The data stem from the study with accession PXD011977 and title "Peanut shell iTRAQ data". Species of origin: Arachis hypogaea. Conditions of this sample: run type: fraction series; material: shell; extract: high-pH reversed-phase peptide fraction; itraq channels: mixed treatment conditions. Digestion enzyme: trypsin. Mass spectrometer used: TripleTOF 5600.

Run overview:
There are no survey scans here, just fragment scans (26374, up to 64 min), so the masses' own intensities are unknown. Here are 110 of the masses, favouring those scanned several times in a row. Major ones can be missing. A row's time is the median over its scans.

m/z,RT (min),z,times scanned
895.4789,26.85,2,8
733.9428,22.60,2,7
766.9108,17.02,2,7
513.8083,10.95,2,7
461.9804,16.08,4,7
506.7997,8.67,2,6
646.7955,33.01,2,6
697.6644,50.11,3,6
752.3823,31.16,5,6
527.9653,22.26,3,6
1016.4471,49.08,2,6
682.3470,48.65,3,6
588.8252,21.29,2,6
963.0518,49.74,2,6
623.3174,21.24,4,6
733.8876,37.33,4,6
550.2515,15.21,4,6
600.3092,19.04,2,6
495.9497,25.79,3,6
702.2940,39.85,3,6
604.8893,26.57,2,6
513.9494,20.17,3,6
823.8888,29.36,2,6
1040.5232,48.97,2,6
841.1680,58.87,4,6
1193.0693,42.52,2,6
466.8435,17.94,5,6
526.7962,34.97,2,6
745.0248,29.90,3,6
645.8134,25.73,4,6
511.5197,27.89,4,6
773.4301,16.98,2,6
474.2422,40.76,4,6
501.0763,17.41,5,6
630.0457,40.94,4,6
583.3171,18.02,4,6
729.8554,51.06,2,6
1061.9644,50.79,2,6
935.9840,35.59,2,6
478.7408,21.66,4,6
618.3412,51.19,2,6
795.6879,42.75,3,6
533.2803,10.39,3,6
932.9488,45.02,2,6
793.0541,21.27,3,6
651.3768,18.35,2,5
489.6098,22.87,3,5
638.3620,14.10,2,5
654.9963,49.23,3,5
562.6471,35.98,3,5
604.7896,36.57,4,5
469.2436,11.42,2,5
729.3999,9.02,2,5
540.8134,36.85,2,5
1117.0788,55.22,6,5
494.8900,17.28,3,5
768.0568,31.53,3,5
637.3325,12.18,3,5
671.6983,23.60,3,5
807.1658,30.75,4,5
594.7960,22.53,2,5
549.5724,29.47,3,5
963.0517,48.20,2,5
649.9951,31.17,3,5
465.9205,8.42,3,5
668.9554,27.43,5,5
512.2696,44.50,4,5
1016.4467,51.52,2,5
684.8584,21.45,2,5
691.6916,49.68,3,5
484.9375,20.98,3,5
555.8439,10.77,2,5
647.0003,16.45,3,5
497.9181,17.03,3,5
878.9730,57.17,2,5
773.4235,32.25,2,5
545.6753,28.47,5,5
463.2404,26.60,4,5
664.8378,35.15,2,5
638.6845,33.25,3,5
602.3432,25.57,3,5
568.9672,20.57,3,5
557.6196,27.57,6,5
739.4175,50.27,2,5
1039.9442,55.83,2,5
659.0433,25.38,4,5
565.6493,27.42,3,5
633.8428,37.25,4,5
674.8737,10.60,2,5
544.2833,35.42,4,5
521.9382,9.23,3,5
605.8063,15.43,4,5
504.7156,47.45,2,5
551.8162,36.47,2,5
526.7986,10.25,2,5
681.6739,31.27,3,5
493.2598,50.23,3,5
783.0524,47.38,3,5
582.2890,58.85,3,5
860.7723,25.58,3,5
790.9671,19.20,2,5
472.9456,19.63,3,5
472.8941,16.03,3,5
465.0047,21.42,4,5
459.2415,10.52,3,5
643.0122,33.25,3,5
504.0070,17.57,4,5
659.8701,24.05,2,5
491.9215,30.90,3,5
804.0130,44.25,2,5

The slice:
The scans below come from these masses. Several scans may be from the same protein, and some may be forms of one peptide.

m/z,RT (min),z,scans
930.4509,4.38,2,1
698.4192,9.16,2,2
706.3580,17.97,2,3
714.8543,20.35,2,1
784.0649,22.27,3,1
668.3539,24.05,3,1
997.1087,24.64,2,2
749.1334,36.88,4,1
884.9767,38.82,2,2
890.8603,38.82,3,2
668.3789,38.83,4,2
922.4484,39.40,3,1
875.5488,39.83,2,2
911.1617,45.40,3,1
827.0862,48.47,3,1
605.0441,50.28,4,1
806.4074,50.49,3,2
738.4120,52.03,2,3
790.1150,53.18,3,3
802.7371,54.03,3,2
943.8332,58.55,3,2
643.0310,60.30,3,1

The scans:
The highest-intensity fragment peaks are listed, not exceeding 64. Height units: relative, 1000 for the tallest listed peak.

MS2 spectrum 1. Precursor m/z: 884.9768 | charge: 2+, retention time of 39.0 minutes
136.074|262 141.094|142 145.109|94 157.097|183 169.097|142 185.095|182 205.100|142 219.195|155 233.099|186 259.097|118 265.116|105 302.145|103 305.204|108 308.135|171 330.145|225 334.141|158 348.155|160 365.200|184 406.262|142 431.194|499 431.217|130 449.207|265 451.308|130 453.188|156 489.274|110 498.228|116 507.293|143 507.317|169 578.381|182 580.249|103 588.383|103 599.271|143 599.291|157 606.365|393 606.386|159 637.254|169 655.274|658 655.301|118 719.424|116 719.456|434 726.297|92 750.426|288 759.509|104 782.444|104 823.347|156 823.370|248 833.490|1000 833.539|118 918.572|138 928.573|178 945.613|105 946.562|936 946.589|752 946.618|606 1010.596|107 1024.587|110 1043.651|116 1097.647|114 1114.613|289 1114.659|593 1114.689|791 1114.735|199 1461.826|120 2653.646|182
Peaks accounted for: 655.274 (y6), 823.370 (y8), 406.262 (b1), 507.317 (b2), 606.386 (b3), 719.456 (b4), 833.490 (b5), 946.589 (b6), 1043.651 (b7), 1114.689 (b8), 1461.826 (b11), 453.188 (y4-H2O), 637.254 (y6-H2O), 928.573 (b6-H2O), 1097.647 (b8-NH3), 578.381 (a3), 330.145 (internal PSY-H2O), 348.155 (internal PSY), 449.207 (internal PSYT), 580.249 (internal PSYTM), 136.074 (immonium Y)
Plausible peptides:
1. (itraq8)-TTVINLPAPSYTMG (prob. 99%)
From: NADP-dependent glyceraldehyde-3-phosphate dehydrogenase (Ahy_A06g030536, A0A445CWK8)

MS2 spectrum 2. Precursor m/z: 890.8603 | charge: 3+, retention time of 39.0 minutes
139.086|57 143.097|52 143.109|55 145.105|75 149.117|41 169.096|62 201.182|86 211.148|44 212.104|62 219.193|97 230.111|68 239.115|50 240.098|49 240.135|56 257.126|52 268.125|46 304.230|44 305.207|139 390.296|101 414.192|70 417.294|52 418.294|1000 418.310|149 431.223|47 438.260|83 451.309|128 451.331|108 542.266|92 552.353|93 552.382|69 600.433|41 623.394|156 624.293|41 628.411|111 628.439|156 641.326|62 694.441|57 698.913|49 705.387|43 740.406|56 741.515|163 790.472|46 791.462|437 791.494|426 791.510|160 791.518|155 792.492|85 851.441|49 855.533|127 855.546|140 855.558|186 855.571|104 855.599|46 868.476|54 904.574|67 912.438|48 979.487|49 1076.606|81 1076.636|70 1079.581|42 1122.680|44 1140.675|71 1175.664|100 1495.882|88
Peaks accounted for: 623.394 (y3), 694.441 (y4), 791.494 (y5), 904.574 (y6), 1076.636 (y8), 418.294 (b1), 628.439 (b3), 741.515 (b4), 855.558 (b5), 1140.675 (b8), 1495.882 (b11), 1122.680 (b8-H2O), 390.296 (a1), 600.433 (a3), 240.135 (internal PAA), 641.326 (internal PSTQQV), 792.492 (y5 13C)
Plausible peptides:
1. (itraq8)-IPIINPSTQQVVGDIPAATK(itraq8) (prob. 99%)
From: aminobutyraldehyde dehydrogenase (Ahy_B01g057143, A0A445B0H8)

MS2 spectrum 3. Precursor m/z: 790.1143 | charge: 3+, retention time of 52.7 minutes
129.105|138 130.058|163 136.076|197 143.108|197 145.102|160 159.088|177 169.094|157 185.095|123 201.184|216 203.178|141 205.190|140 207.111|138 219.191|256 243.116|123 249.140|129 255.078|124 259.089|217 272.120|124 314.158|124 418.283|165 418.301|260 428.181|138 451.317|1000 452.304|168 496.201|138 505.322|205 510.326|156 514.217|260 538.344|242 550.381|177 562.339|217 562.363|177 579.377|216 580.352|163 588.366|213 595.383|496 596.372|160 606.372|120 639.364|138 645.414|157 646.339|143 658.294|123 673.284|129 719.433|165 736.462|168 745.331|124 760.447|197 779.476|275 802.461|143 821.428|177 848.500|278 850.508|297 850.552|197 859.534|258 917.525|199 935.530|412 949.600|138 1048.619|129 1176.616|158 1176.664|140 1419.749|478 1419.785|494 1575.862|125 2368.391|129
Peaks accounted for: 451.317 (y1), 579.377 (y2), 949.600 (y6), 418.301 (b1), 505.322 (b2), 606.372 (b3), 848.500 (b5), 935.530 (b6), 1048.619 (b7), 1176.664 (b8), 1419.749 (b10), 588.366 (b3-H2O), 917.525 (b6-H2O)
Plausible peptides:
1. (itraq8)-LSTIESLQNEVASLQK(itraq8) (prob. 99%)
From: Uncharacterized protein (Ahy_A10g048048, A0A445B455)

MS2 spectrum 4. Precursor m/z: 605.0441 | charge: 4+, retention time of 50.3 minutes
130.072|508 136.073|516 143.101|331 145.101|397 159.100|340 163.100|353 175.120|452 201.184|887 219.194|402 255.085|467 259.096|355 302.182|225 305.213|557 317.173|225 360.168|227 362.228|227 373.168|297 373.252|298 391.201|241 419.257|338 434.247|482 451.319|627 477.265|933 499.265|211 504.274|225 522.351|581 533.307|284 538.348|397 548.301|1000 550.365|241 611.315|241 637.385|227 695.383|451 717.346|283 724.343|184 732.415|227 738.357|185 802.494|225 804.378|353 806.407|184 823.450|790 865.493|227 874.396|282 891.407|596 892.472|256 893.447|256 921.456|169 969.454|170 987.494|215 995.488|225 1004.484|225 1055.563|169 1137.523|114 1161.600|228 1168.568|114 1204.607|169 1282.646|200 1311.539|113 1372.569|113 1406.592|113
Peaks accounted for: 175.120 (y1), 373.252 (y3), 717.346 (y6), 804.378 (y7), 891.407 (y8), 1004.484 (y9), 1204.607 (y11), 362.228 (b1), 477.265 (b2), 548.301 (b3), 874.396 (y8-NH3), 806.407 (b5-NH3), 1282.646 (b10-H2O)
Plausible peptides:
1. (itraq8)-GDAFQSFGVSLLSSNDDVVR (prob. 99%)
From: Pyrroline-5-carboxylate reductase (Ahy_A06g026881, A0A445CM34)

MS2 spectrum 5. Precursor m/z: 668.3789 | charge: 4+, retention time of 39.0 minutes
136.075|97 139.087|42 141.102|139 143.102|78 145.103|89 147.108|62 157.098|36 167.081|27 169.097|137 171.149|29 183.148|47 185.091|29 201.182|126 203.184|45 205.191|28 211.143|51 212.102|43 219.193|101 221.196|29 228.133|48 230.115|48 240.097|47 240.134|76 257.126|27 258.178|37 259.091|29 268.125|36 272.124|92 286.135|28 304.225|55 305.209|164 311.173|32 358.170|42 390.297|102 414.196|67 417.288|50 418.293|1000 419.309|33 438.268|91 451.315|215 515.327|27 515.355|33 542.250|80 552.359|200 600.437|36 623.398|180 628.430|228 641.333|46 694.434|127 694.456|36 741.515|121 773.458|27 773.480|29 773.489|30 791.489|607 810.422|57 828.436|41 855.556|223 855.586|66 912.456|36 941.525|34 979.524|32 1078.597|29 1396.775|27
The same neutral mass as scan 2, at another charge and at about the same time. Recurring here: scan 2's b1, b3, b4, b5, y3, y4 and y5.
Peaks accounted for: 451.315 (y1), 552.359 (y2), 623.398 (y3), 694.434 (y4), 791.489 (y5), 1078.597 (y18^2), 418.293 (b1), 628.430 (b3), 741.515 (b4), 855.556 (b5), 773.480 (y5-H2O), 390.297 (a1), 600.437 (a3), 141.102 (internal PA-CO), 157.098 (internal VG), 167.081 (internal PS-H2O), 169.097 (internal PA), 183.148 (internal PI-CO), 185.091 (internal PS), 211.143 (internal PI), 212.102 (internal NP), 228.133 (internal IN), 240.134 (internal PAA), 272.124 (internal VGD), 358.170 (internal TQQ), 414.196 (internal PSTQ), 438.268 (internal PIIN), 542.250 (internal PSTQQ), 305.209 (tag ion)
Plausible peptides:
1. (itraq8)-IPIINPSTQQVVGDIPAATK(itraq8) (prob. 99%)
From: aminobutyraldehyde dehydrogenase (Ahy_B01g057143, A0A445B0H8)

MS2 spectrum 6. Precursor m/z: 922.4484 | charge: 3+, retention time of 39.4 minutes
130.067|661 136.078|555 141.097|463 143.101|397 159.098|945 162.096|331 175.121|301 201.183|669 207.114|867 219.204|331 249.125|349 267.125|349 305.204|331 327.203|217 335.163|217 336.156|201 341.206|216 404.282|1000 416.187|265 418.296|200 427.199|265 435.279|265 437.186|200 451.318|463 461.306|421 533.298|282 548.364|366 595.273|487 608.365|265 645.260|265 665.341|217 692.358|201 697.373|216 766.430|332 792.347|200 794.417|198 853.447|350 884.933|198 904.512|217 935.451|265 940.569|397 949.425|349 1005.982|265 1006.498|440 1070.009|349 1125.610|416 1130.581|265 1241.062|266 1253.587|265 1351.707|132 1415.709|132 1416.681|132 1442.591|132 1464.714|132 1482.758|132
Peaks accounted for: nothing assigned
Plausible peptides: not identified

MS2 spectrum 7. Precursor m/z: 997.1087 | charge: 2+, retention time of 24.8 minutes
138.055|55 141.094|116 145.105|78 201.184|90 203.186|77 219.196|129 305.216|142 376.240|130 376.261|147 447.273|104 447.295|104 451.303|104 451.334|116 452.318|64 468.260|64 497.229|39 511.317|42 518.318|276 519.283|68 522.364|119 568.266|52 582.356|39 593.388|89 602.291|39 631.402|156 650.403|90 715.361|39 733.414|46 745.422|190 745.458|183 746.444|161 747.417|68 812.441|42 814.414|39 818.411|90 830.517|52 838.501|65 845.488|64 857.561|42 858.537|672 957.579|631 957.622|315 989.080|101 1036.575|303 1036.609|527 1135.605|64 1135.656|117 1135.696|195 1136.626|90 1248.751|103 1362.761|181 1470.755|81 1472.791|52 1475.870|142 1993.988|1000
Peaks accounted for: 522.364 (y2), 593.388 (y3), 650.403 (y4), 838.501 (y6), 1036.609 (y8), 1135.656 (y9), 1248.751 (y10), 1475.870 (y12), 447.295 (b2), 518.318 (b3), 631.402 (b4), 745.458 (b5), 858.537 (b6), 957.622 (b7), 305.216 (tag ion)
Plausible peptides:
1. (itraq8)-AAALNIVPTSTGAAK(itraq8) (prob. 99%)
From: Glyceraldehyde-3-phosphate dehydrogenase (Ahy_A07g034900, A0A445CD15)

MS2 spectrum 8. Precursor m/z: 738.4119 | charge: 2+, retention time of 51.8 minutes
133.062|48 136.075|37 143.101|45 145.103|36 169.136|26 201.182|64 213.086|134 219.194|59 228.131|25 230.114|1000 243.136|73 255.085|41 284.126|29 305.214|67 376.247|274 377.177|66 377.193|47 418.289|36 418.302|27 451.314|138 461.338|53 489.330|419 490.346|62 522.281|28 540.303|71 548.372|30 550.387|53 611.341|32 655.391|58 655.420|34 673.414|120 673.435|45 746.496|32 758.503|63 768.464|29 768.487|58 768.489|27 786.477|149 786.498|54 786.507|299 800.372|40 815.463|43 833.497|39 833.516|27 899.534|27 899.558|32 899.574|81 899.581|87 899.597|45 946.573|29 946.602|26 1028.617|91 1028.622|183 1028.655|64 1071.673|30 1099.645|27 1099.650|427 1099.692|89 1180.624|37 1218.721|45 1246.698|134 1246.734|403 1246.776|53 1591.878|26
Peaks accounted for: 133.062 (y1), 230.114 (y2), 377.177 (y3), 376.247 (b1), 489.330 (b2), 673.414 (b4), 786.498 (b5), 899.581 (b6), 1028.622 (b7), 1099.650 (b8), 1246.734 (b9), 213.086 (y2-NH3), 768.489 (b5-H2O), 461.338 (a2), 758.503 (a5), 540.303 (internal PSIIE), 611.341 (internal PSIIEA)
Plausible peptides:
1. (itraq8)-ALPSIIEAFPN (prob. 99%)
From: O-methyltransferase domain-containing protein (Ahy_B08g093550, A0A444Y6D7)

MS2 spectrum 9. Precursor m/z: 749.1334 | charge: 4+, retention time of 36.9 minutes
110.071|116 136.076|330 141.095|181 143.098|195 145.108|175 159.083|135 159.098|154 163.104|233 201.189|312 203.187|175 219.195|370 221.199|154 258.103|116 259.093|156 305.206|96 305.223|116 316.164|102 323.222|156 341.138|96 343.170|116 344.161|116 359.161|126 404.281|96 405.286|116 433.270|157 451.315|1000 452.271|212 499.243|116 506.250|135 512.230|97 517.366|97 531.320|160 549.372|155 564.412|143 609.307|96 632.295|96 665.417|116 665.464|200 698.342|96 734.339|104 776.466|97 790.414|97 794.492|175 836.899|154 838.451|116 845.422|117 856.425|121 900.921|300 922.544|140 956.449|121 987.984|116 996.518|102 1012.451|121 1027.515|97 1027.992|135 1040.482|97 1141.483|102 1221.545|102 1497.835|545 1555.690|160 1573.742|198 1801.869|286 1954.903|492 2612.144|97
Peaks accounted for: 451.315 (y1), 564.412 (y2), 794.492 (y4), 922.544 (y5), 698.342 (b3), 856.425 (b5), 1573.742 (b11), 836.899 (b12^2), 900.921 (b13^2), 1040.482 (b7-H2O), 1555.690 (b11-H2O), 1954.903 (b15-H2O), 1027.515 (b16-H2O^2), 1027.992 (b16-NH3^2), 110.071 (immonium H), 136.076 (immonium Y)
Plausible peptides:
1. (itraq8)-FMDSATTYHSQVQATVQETLK(itraq8) (prob. 90%)
From: Uncharacterized protein (Ahy_A10g048048, A0A445B455)

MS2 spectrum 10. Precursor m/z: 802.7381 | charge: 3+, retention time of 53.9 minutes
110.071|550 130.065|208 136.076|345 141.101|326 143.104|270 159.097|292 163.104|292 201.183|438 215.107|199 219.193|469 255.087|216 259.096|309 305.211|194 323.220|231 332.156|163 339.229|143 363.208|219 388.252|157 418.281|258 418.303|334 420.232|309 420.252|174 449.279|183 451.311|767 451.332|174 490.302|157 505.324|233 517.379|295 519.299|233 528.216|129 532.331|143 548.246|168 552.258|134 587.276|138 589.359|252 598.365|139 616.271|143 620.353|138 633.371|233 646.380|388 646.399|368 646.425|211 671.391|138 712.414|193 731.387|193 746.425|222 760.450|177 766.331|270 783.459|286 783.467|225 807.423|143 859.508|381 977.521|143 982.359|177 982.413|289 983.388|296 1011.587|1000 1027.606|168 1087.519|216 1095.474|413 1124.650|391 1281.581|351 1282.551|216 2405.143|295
Peaks accounted for: 1095.474 (y9), 548.246 (y9^2), 587.276 (y14^3), 418.303 (b1), 646.399 (b3), 783.467 (b4), 1011.587 (b6), 1124.650 (b7), 712.414 (b9^2), 110.071 (immonium H), 305.211 (tag ion)
Plausible peptides:
1. (itraq8)-IVEHIDLWLSEC(cam)QDTSR via the M+1 peak (prob. 35%)
From: Serine protease (Ahy_B05g079241, A0A444Z9A2), if the peptide is right

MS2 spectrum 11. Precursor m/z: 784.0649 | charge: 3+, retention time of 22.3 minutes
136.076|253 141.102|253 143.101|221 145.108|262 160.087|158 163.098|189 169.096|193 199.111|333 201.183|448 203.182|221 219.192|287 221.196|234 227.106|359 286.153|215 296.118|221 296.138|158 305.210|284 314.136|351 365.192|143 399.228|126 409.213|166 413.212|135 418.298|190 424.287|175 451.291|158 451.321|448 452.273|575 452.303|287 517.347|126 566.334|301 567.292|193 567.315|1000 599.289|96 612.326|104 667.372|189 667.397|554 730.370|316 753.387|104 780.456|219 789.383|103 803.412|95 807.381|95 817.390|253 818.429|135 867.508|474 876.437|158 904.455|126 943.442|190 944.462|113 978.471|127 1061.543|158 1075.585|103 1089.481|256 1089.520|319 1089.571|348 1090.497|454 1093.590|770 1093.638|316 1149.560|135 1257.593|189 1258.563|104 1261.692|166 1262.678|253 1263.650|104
Peaks accounted for: 451.321 (y1), 667.397 (y3), 867.508 (y5), 1093.590 (y7), 1261.692 (y9), 452.273 (b1), 567.315 (b2), 730.370 (b3), 817.390 (b4), 1089.520 (b7), 1257.593 (b9), 1075.585 (y7-H2O), 943.442 (b6-H2O), 424.287 (a1), 314.136 (internal PES), 136.076 (immonium Y), 305.210 (tag ion)
Plausible peptides:
1. (itraq8)-FN(deam)YSSGQPAPESITDK(itraq8) (prob. 99%)
From: phosphoglucomutase (alpha-D-glucose-1,6-bisphosphate-dependent) (DS421_19g675230, A0A6B9VF09)

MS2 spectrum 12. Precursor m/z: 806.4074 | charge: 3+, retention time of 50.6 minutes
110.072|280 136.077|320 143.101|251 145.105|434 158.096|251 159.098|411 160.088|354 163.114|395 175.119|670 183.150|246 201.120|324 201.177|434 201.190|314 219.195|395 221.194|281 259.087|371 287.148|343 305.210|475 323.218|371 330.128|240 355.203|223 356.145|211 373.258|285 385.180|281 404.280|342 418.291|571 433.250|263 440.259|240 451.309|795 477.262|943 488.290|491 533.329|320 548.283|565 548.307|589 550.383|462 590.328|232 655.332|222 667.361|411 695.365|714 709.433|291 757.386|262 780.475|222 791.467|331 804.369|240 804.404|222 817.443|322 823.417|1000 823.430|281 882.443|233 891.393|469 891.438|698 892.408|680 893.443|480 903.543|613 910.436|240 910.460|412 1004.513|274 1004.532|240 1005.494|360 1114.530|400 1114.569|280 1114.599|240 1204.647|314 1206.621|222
Same neutral mass as scan 4, at another charge and at about the same time. Recurring here: scan 4's b2, b3, y1, y3 and y7.
Peaks accounted for: 175.119 (y1), 373.258 (y3), 488.290 (y4), 804.369 (y7), 1004.513 (y9), 477.262 (b2), 548.307 (b3), 695.365 (b4), 823.430 (b5), 910.460 (b6), 1114.530 (b8), 893.443 (b6-NH3), 330.128 (internal DDV)
Plausible peptides:
1. (itraq8)-GDAFQSFGVSLLSSNDDVVR (prob. 99%)
From: Pyrroline-5-carboxylate reductase (Ahy_A06g026881, A0A445CM34)

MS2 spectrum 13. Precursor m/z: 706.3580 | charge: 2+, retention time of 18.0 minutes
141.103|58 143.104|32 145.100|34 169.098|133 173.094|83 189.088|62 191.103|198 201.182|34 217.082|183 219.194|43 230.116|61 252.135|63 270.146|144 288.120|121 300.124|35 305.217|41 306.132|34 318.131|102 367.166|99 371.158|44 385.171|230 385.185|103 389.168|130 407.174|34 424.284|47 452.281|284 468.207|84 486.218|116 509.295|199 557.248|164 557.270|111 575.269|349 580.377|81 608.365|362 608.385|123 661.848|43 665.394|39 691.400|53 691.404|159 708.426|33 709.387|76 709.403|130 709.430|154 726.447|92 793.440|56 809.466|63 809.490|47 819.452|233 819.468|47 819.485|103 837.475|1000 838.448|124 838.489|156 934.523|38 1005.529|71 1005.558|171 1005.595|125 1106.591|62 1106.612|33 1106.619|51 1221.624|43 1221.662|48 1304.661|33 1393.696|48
Peaks accounted for: 191.103 (y2), 306.132 (y3), 407.174 (y4), 575.269 (y6), 452.281 (b1), 509.295 (b2), 608.365 (b3), 709.430 (b4), 837.475 (b5), 934.523 (b6), 1005.558 (b7), 1106.612 (b8), 1221.624 (b9), 173.094 (y2-H2O), 288.120 (y3-H2O), 389.168 (y4-H2O), 557.248 (y6-H2O), 691.404 (b4-H2O), 819.468 (b5-H2O), 1304.661 (b10-H2O), 424.284 (a1), 580.377 (a3), 141.103 (internal PA-CO), 169.098 (internal PA), 189.088 (internal TD-CO), 217.082 (internal TD), 252.135 (internal PAT-H2O), 270.146 (internal PAT), 318.131 (internal TDT), 385.171 (internal PATD), 486.218 (internal PATDT)
Plausible peptides:
1. (itraq8)-FGVTQPATDTA (prob. 99%)
From: Proteasome alpha-type subunits domain-containing protein (Ahy_B02g061349, A0A445AKS9)

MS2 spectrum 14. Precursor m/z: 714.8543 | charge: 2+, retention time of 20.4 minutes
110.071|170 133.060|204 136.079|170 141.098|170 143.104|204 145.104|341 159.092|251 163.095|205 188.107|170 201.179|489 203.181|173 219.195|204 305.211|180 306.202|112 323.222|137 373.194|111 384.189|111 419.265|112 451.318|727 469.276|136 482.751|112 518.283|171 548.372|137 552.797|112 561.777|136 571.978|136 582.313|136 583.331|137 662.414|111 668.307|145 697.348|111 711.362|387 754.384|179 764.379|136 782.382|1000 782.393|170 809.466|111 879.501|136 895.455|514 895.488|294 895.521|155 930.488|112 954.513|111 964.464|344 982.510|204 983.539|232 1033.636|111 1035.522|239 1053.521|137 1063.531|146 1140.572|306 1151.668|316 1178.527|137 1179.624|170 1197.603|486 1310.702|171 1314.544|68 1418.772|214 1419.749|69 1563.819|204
Peaks accounted for: 133.060 (y1), 582.313 (b2), 711.362 (b3), 782.393 (b4), 895.488 (b5), 982.510 (b6), 1140.572 (b8), 1197.603 (b9), 764.379 (b4-H2O), 1035.522 (b7-H2O), 954.513 (a6), 305.211 (tag ion)
Plausible peptides:
1. (itraq8)-YNEALSASGVN (prob. 99%)
From: Prokaryotic-type class I peptide chain release factors domain-containing protein (Ahy_A04g017987, A0A445DCM6)

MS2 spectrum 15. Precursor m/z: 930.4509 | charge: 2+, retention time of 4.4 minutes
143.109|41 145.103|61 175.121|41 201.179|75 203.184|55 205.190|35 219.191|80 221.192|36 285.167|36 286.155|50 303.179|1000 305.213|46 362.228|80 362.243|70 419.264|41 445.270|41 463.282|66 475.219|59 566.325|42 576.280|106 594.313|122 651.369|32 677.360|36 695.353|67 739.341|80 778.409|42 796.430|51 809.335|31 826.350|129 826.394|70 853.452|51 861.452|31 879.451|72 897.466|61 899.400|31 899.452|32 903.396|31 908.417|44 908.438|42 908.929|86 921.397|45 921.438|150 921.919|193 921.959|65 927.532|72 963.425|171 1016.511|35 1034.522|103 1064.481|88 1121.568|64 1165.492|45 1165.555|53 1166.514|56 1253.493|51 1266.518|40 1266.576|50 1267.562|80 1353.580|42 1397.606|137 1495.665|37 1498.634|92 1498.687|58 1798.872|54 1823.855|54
Peaks accounted for: 175.121 (y1), 303.179 (y2), 475.219 (y4), 576.280 (y5), 739.341 (y6), 963.425 (y8), 1064.481 (y9), 1266.576 (y11), 1397.606 (y12), 1498.634 (y13), 362.228 (b1), 463.282 (b2), 594.313 (b3), 796.430 (b5), 897.466 (b6), 1034.522 (b7), 1121.568 (b8), 285.167 (y2-H2O), 286.155 (y2-NH3), 809.335 (y7-NH3), 445.270 (b2-H2O), 677.360 (b4-H2O), 778.409 (b5-H2O), 879.451 (b6-H2O), 1016.511 (b7-H2O), 566.325 (a3), 921.438 (precursor-H2O^2), 921.919 (precursor-NH3^2), 305.213 (tag ion)
Plausible peptides:
1. (itraq8)-GTMTTTHSYTGDQR (prob. 99%)
From: Glyceraldehyde-3-phosphate dehydrogenase (Ahy_A07g034900, A0A445CD15)

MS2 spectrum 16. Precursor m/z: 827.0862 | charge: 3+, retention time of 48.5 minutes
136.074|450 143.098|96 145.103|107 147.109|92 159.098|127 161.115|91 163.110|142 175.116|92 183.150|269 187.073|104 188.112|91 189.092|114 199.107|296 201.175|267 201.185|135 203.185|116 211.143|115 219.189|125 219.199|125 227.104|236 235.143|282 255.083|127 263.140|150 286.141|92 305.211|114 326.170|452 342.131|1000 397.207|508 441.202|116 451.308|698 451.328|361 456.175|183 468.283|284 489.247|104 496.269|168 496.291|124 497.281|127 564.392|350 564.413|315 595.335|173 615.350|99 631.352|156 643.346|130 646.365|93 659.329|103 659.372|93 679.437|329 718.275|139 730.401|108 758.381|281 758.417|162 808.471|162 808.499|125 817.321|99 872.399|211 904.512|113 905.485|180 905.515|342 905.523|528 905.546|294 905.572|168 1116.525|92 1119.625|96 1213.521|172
Peaks accounted for: 564.392 (y2), 679.437 (y3), 808.471 (y4), 905.523 (y5), 1119.625 (y7), 263.140 (b2), 659.329 (b6), 758.417 (b7), 905.485 (b8), 1116.525 (b10-H2O), 235.143 (a2), 631.352 (a6), 286.141 (internal DAV), 326.170 (internal PLD), 342.131 (internal PED), 397.207 (internal PLDA), 441.202 (internal PEDV), 456.175 (internal DNPE), 643.346 (internal PLDAVF), 136.074 (immonium Y)
Plausible peptides:
1. VYPLDAVFDNPEDVPEDIK(itraq8) (prob. 99%)
From: Enoyl-[acyl-carrier-protein] reductase [NADH], chloroplastic (ENR1-3, D8KXZ8)

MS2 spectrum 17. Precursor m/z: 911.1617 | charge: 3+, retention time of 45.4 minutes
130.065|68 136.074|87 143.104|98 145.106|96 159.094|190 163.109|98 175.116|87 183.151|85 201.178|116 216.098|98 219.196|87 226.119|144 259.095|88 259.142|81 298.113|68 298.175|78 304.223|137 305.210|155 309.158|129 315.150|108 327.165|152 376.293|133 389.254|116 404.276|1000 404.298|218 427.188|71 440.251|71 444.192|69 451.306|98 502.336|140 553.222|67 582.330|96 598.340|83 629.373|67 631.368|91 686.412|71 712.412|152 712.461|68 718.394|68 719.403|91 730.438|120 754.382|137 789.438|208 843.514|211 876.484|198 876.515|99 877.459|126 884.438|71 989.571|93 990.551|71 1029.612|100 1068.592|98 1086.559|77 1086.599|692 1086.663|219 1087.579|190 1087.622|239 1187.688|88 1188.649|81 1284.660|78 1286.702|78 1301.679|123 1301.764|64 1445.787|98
Peaks accounted for: 175.116 (y1), 389.254 (y3), 502.336 (y4), 631.368 (y5), 789.438 (y7), 876.484 (y8), 989.571 (y9), 1086.599 (y10), 1445.787 (y14), 404.276 (b1), 730.438 (b4), 843.514 (b5), 1029.612 (b6), 1286.702 (b8), 259.142 (y2-NH3), 1068.592 (y10-H2O), 1284.660 (y12-NH3), 376.293 (a1), 216.098 (internal NT), 226.119 (internal PQ), 298.175 (internal PLS), 309.158 (internal PQT-H2O), 327.165 (internal PQT), 440.251 (internal PQTI), 754.382 (internal PQTIWQ), 159.094 (immonium W), 305.210 (tag ion)
Plausible peptides:
1. (itraq8)-VPQTIWQEGSNTPLSASEIITR (prob. 99%)
From: O-methyltransferase domain-containing protein (Ahy_A10g048463, A0A445B5B1)

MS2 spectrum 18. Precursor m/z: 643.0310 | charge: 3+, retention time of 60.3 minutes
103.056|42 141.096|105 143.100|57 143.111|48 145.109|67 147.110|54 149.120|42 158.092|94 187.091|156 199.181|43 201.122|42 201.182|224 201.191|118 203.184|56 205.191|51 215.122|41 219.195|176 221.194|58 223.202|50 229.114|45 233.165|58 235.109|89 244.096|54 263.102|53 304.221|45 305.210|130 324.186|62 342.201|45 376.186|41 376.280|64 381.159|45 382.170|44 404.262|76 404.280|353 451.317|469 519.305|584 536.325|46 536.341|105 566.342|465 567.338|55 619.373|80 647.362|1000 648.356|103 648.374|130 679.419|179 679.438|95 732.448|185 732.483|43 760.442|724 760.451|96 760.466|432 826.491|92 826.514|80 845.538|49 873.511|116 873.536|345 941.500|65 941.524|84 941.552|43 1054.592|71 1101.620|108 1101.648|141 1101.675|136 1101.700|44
Peaks accounted for: 451.317 (y1), 566.342 (y2), 404.280 (b1), 647.362 (b3), 376.280 (a1), 619.373 (a3), 342.201 (internal LLD), 305.210 (tag ion)
Plausible peptides:
1. (itraq8)-VENAFNRLLDK(itraq8) (prob. 35%)
2. (itraq8)-DVGLALLLVPGNQASR (prob. 20%)

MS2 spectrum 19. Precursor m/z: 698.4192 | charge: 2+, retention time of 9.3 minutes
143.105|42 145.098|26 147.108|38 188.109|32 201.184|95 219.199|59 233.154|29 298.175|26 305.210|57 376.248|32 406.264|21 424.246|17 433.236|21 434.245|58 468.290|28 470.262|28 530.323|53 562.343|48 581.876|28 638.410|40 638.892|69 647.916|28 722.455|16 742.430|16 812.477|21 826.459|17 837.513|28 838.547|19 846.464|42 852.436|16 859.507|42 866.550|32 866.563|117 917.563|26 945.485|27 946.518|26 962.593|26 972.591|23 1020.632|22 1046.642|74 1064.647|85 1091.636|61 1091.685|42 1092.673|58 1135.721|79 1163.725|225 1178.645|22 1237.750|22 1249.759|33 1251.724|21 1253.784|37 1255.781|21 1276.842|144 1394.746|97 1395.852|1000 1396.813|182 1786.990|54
Peaks accounted for: nothing assigned
Plausible peptides: unknown

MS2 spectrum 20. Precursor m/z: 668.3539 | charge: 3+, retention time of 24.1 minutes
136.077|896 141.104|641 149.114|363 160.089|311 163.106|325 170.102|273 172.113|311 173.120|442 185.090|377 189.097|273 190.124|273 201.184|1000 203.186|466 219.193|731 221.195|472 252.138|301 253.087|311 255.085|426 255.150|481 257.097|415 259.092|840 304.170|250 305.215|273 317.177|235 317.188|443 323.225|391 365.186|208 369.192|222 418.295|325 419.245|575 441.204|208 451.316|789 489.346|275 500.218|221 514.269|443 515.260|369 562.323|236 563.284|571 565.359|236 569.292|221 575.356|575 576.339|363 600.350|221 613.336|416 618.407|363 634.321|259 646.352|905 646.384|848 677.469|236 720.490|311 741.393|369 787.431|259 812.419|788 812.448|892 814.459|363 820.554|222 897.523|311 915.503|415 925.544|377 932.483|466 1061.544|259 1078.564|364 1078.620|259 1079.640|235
Peaks accounted for: 514.269 (y4), 613.336 (y5), 741.393 (y6), 812.448 (y7), 419.245 (b1), 575.356 (b3), 646.384 (b4), 814.459 (b6), 915.503 (b7), 1078.564 (b8), 255.150 (y2-NH3), 369.192 (y3-NH3), 897.523 (b7-H2O), 1061.544 (b8-NH3), 136.077 (immonium Y)
Plausible peptides:
1. (itraq8)-NVGAPATYIAQVQNPR (prob. 99%)
From: Subtilisin-like protease SBT5.3 (Ahy_A04g021562, A0A445DKS8)

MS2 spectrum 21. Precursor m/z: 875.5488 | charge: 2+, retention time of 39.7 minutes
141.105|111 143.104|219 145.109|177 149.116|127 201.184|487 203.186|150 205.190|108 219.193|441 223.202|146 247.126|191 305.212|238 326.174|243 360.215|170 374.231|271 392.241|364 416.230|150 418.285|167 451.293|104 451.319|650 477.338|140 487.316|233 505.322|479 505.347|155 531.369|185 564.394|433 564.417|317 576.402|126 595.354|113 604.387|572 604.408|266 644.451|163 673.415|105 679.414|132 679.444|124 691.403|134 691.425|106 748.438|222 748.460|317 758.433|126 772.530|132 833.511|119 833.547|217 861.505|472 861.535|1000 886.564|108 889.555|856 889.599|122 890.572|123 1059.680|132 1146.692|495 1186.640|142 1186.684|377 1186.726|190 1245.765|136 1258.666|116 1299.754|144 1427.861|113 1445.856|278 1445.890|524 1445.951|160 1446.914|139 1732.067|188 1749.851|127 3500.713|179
Peaks accounted for: 451.319 (y1), 564.394 (y2), 679.414 (y3), 889.555 (y5), 1059.680 (y7), 1146.692 (y8), 1245.765 (y9), 392.241 (b1), 505.322 (b2), 604.387 (b3), 691.425 (b4), 748.460 (b5), 861.535 (b6), 1186.684 (b9), 1299.754 (b10), 487.316 (b2-H2O), 673.415 (b4-H2O), 477.338 (a2), 576.402 (a3), 305.212 (tag ion)
Plausible peptides:
1. (itraq8)-SLVSGLPIDLK(itraq8) (prob. 99%)
From: Enoyl-[acyl-carrier-protein] reductase [NADH], chloroplastic (ENR1-3, D8KXZ8)

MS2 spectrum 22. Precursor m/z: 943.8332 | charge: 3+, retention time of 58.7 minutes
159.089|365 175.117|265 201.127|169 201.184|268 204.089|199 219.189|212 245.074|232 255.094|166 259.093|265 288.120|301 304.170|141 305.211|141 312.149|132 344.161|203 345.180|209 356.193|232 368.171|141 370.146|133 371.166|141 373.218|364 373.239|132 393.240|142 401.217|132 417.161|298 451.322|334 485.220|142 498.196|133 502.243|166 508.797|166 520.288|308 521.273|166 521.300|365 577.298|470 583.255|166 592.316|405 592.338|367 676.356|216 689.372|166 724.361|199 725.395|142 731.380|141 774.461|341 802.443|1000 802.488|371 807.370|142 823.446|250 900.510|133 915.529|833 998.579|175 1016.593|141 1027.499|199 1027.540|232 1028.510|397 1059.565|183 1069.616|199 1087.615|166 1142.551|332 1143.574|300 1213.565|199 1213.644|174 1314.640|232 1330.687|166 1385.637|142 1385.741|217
Peaks accounted for: 175.117 (y1), 373.218 (y3), 520.288 (y4), 577.298 (y5), 724.361 (y6), 823.446 (y7), 1027.540 (y9), 1142.551 (y10), 1314.640 (y12), 521.273 (b2), 592.316 (b3), 689.372 (b4), 802.443 (b5), 915.529 (b6), 1016.593 (b7), 1087.615 (b8), 356.193 (y3-NH3), 998.579 (b7-H2O), 1069.616 (b8-H2O), 774.461 (a5), 417.161 (internal TADE), 305.211 (tag ion)
Plausible peptides:
1. (itraq8)-TDAPIITADELATADGFVFGFPTR (prob. 99%)
From: NAD(P)H dehydrogenase (quinone) (Ahy_B08g093021, A0A444Y536)

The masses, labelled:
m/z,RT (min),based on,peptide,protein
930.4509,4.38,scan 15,(itraq8)-GTMTTTHSYTGDQR,Glyceraldehyde-3-phosphate dehydrogenase (A0A445CD15)
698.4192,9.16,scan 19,no label,-
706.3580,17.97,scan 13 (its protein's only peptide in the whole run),(itraq8)-FGVTQPATDTA,Proteasome alpha-type subunits domain-containing protein (A0A445AKS9) (rests on one peptide)
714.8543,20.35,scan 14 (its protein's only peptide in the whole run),(itraq8)-YNEALSASGVN,Prokaryotic-type class I peptide chain release factors domain-containing protein (A0A445DCM6) (rests on one peptide)
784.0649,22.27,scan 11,(itraq8)-FN(deam)YSSGQPAPESITDK(itraq8),"phosphoglucomutase (alpha-D-glucose-1,6-bisphosphate-dependent) (A0A6B9VF09)"
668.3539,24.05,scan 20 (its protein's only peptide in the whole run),(itraq8)-NVGAPATYIAQVQNPR,Subtilisin-like protease SBT5.3 (A0A445DKS8) (rests on one peptide)
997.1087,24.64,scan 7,(itraq8)-AAALNIVPTSTGAAK(itraq8),Glyceraldehyde-3-phosphate dehydrogenase (A0A445CD15)
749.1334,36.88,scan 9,(itraq8)-FMDSATTYHSQVQATVQETLK(itraq8),Uncharacterized protein (A0A445B455)
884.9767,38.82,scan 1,(itraq8)-TTVINLPAPSYTMG,NADP-dependent glyceraldehyde-3-phosphate dehydrogenase (A0A445CWK8)
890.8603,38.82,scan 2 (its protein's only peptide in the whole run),(itraq8)-IPIINPSTQQVVGDIPAATK(itraq8),aminobutyraldehyde dehydrogenase (A0A445B0H8) (rests on one peptide)
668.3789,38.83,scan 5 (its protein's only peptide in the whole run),(itraq8)-IPIINPSTQQVVGDIPAATK(itraq8),aminobutyraldehyde dehydrogenase (A0A445B0H8) (rests on one peptide)
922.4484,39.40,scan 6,no label,-
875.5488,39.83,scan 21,(itraq8)-SLVSGLPIDLK(itraq8),ENR1-3
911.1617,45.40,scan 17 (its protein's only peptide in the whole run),(itraq8)-VPQTIWQEGSNTPLSASEIITR,O-methyltransferase domain-containing protein (A0A445B5B1) (rests on one peptide)
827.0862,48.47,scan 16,VYPLDAVFDNPEDVPEDIK(itraq8),ENR1-3
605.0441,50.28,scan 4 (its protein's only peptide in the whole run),(itraq8)-GDAFQSFGVSLLSSNDDVVR,Pyrroline-5-carboxylate reductase (A0A445CM34) (rests on one peptide)
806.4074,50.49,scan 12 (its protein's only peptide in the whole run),(itraq8)-GDAFQSFGVSLLSSNDDVVR,Pyrroline-5-carboxylate reductase (A0A445CM34) (rests on one peptide)
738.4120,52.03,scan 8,(itraq8)-ALPSIIEAFPN,O-methyltransferase domain-containing protein (A0A444Y6D7)
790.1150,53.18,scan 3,(itraq8)-LSTIESLQNEVASLQK(itraq8),Uncharacterized protein (A0A445B455)
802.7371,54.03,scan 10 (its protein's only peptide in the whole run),(itraq8)-IVEHIDLWLSEC(cam)QDTSR via the M+1 peak (only a guess),"Serine protease (A0A444Z9A2), if the peptide is right (rests on one peptide)"
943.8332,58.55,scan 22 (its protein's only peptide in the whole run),(itraq8)-TDAPIITADELATADGFVFGFPTR,NAD(P)H dehydrogenase (quinone) (A0A444Y536) (rests on one peptide)
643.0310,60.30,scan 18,(itraq8)-VENAFNRLLDK(itraq8) (only a guess),-

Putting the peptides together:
- Scans 3 and 9: 2 peptides of Uncharacterized protein (Ahy_A10g048048, A0A445B455). These scans cover residues 97-112 and 372-392 of its 459 residues.
- Scans 7 and 15: 2 peptides of Glyceraldehyde-3-phosphate dehydrogenase (Ahy_A07g034900, A0A445CD15). These scans cover residues 260-273 and 287-301 of its 452 residues.
- Scans 16 and 21: 2 peptides of Enoyl-[acyl-carrier-protein] reductase [NADH], chloroplastic (ENR1-3, D8KXZ8). These scans cover residues 79-89 and 157-175 of its 389 residues.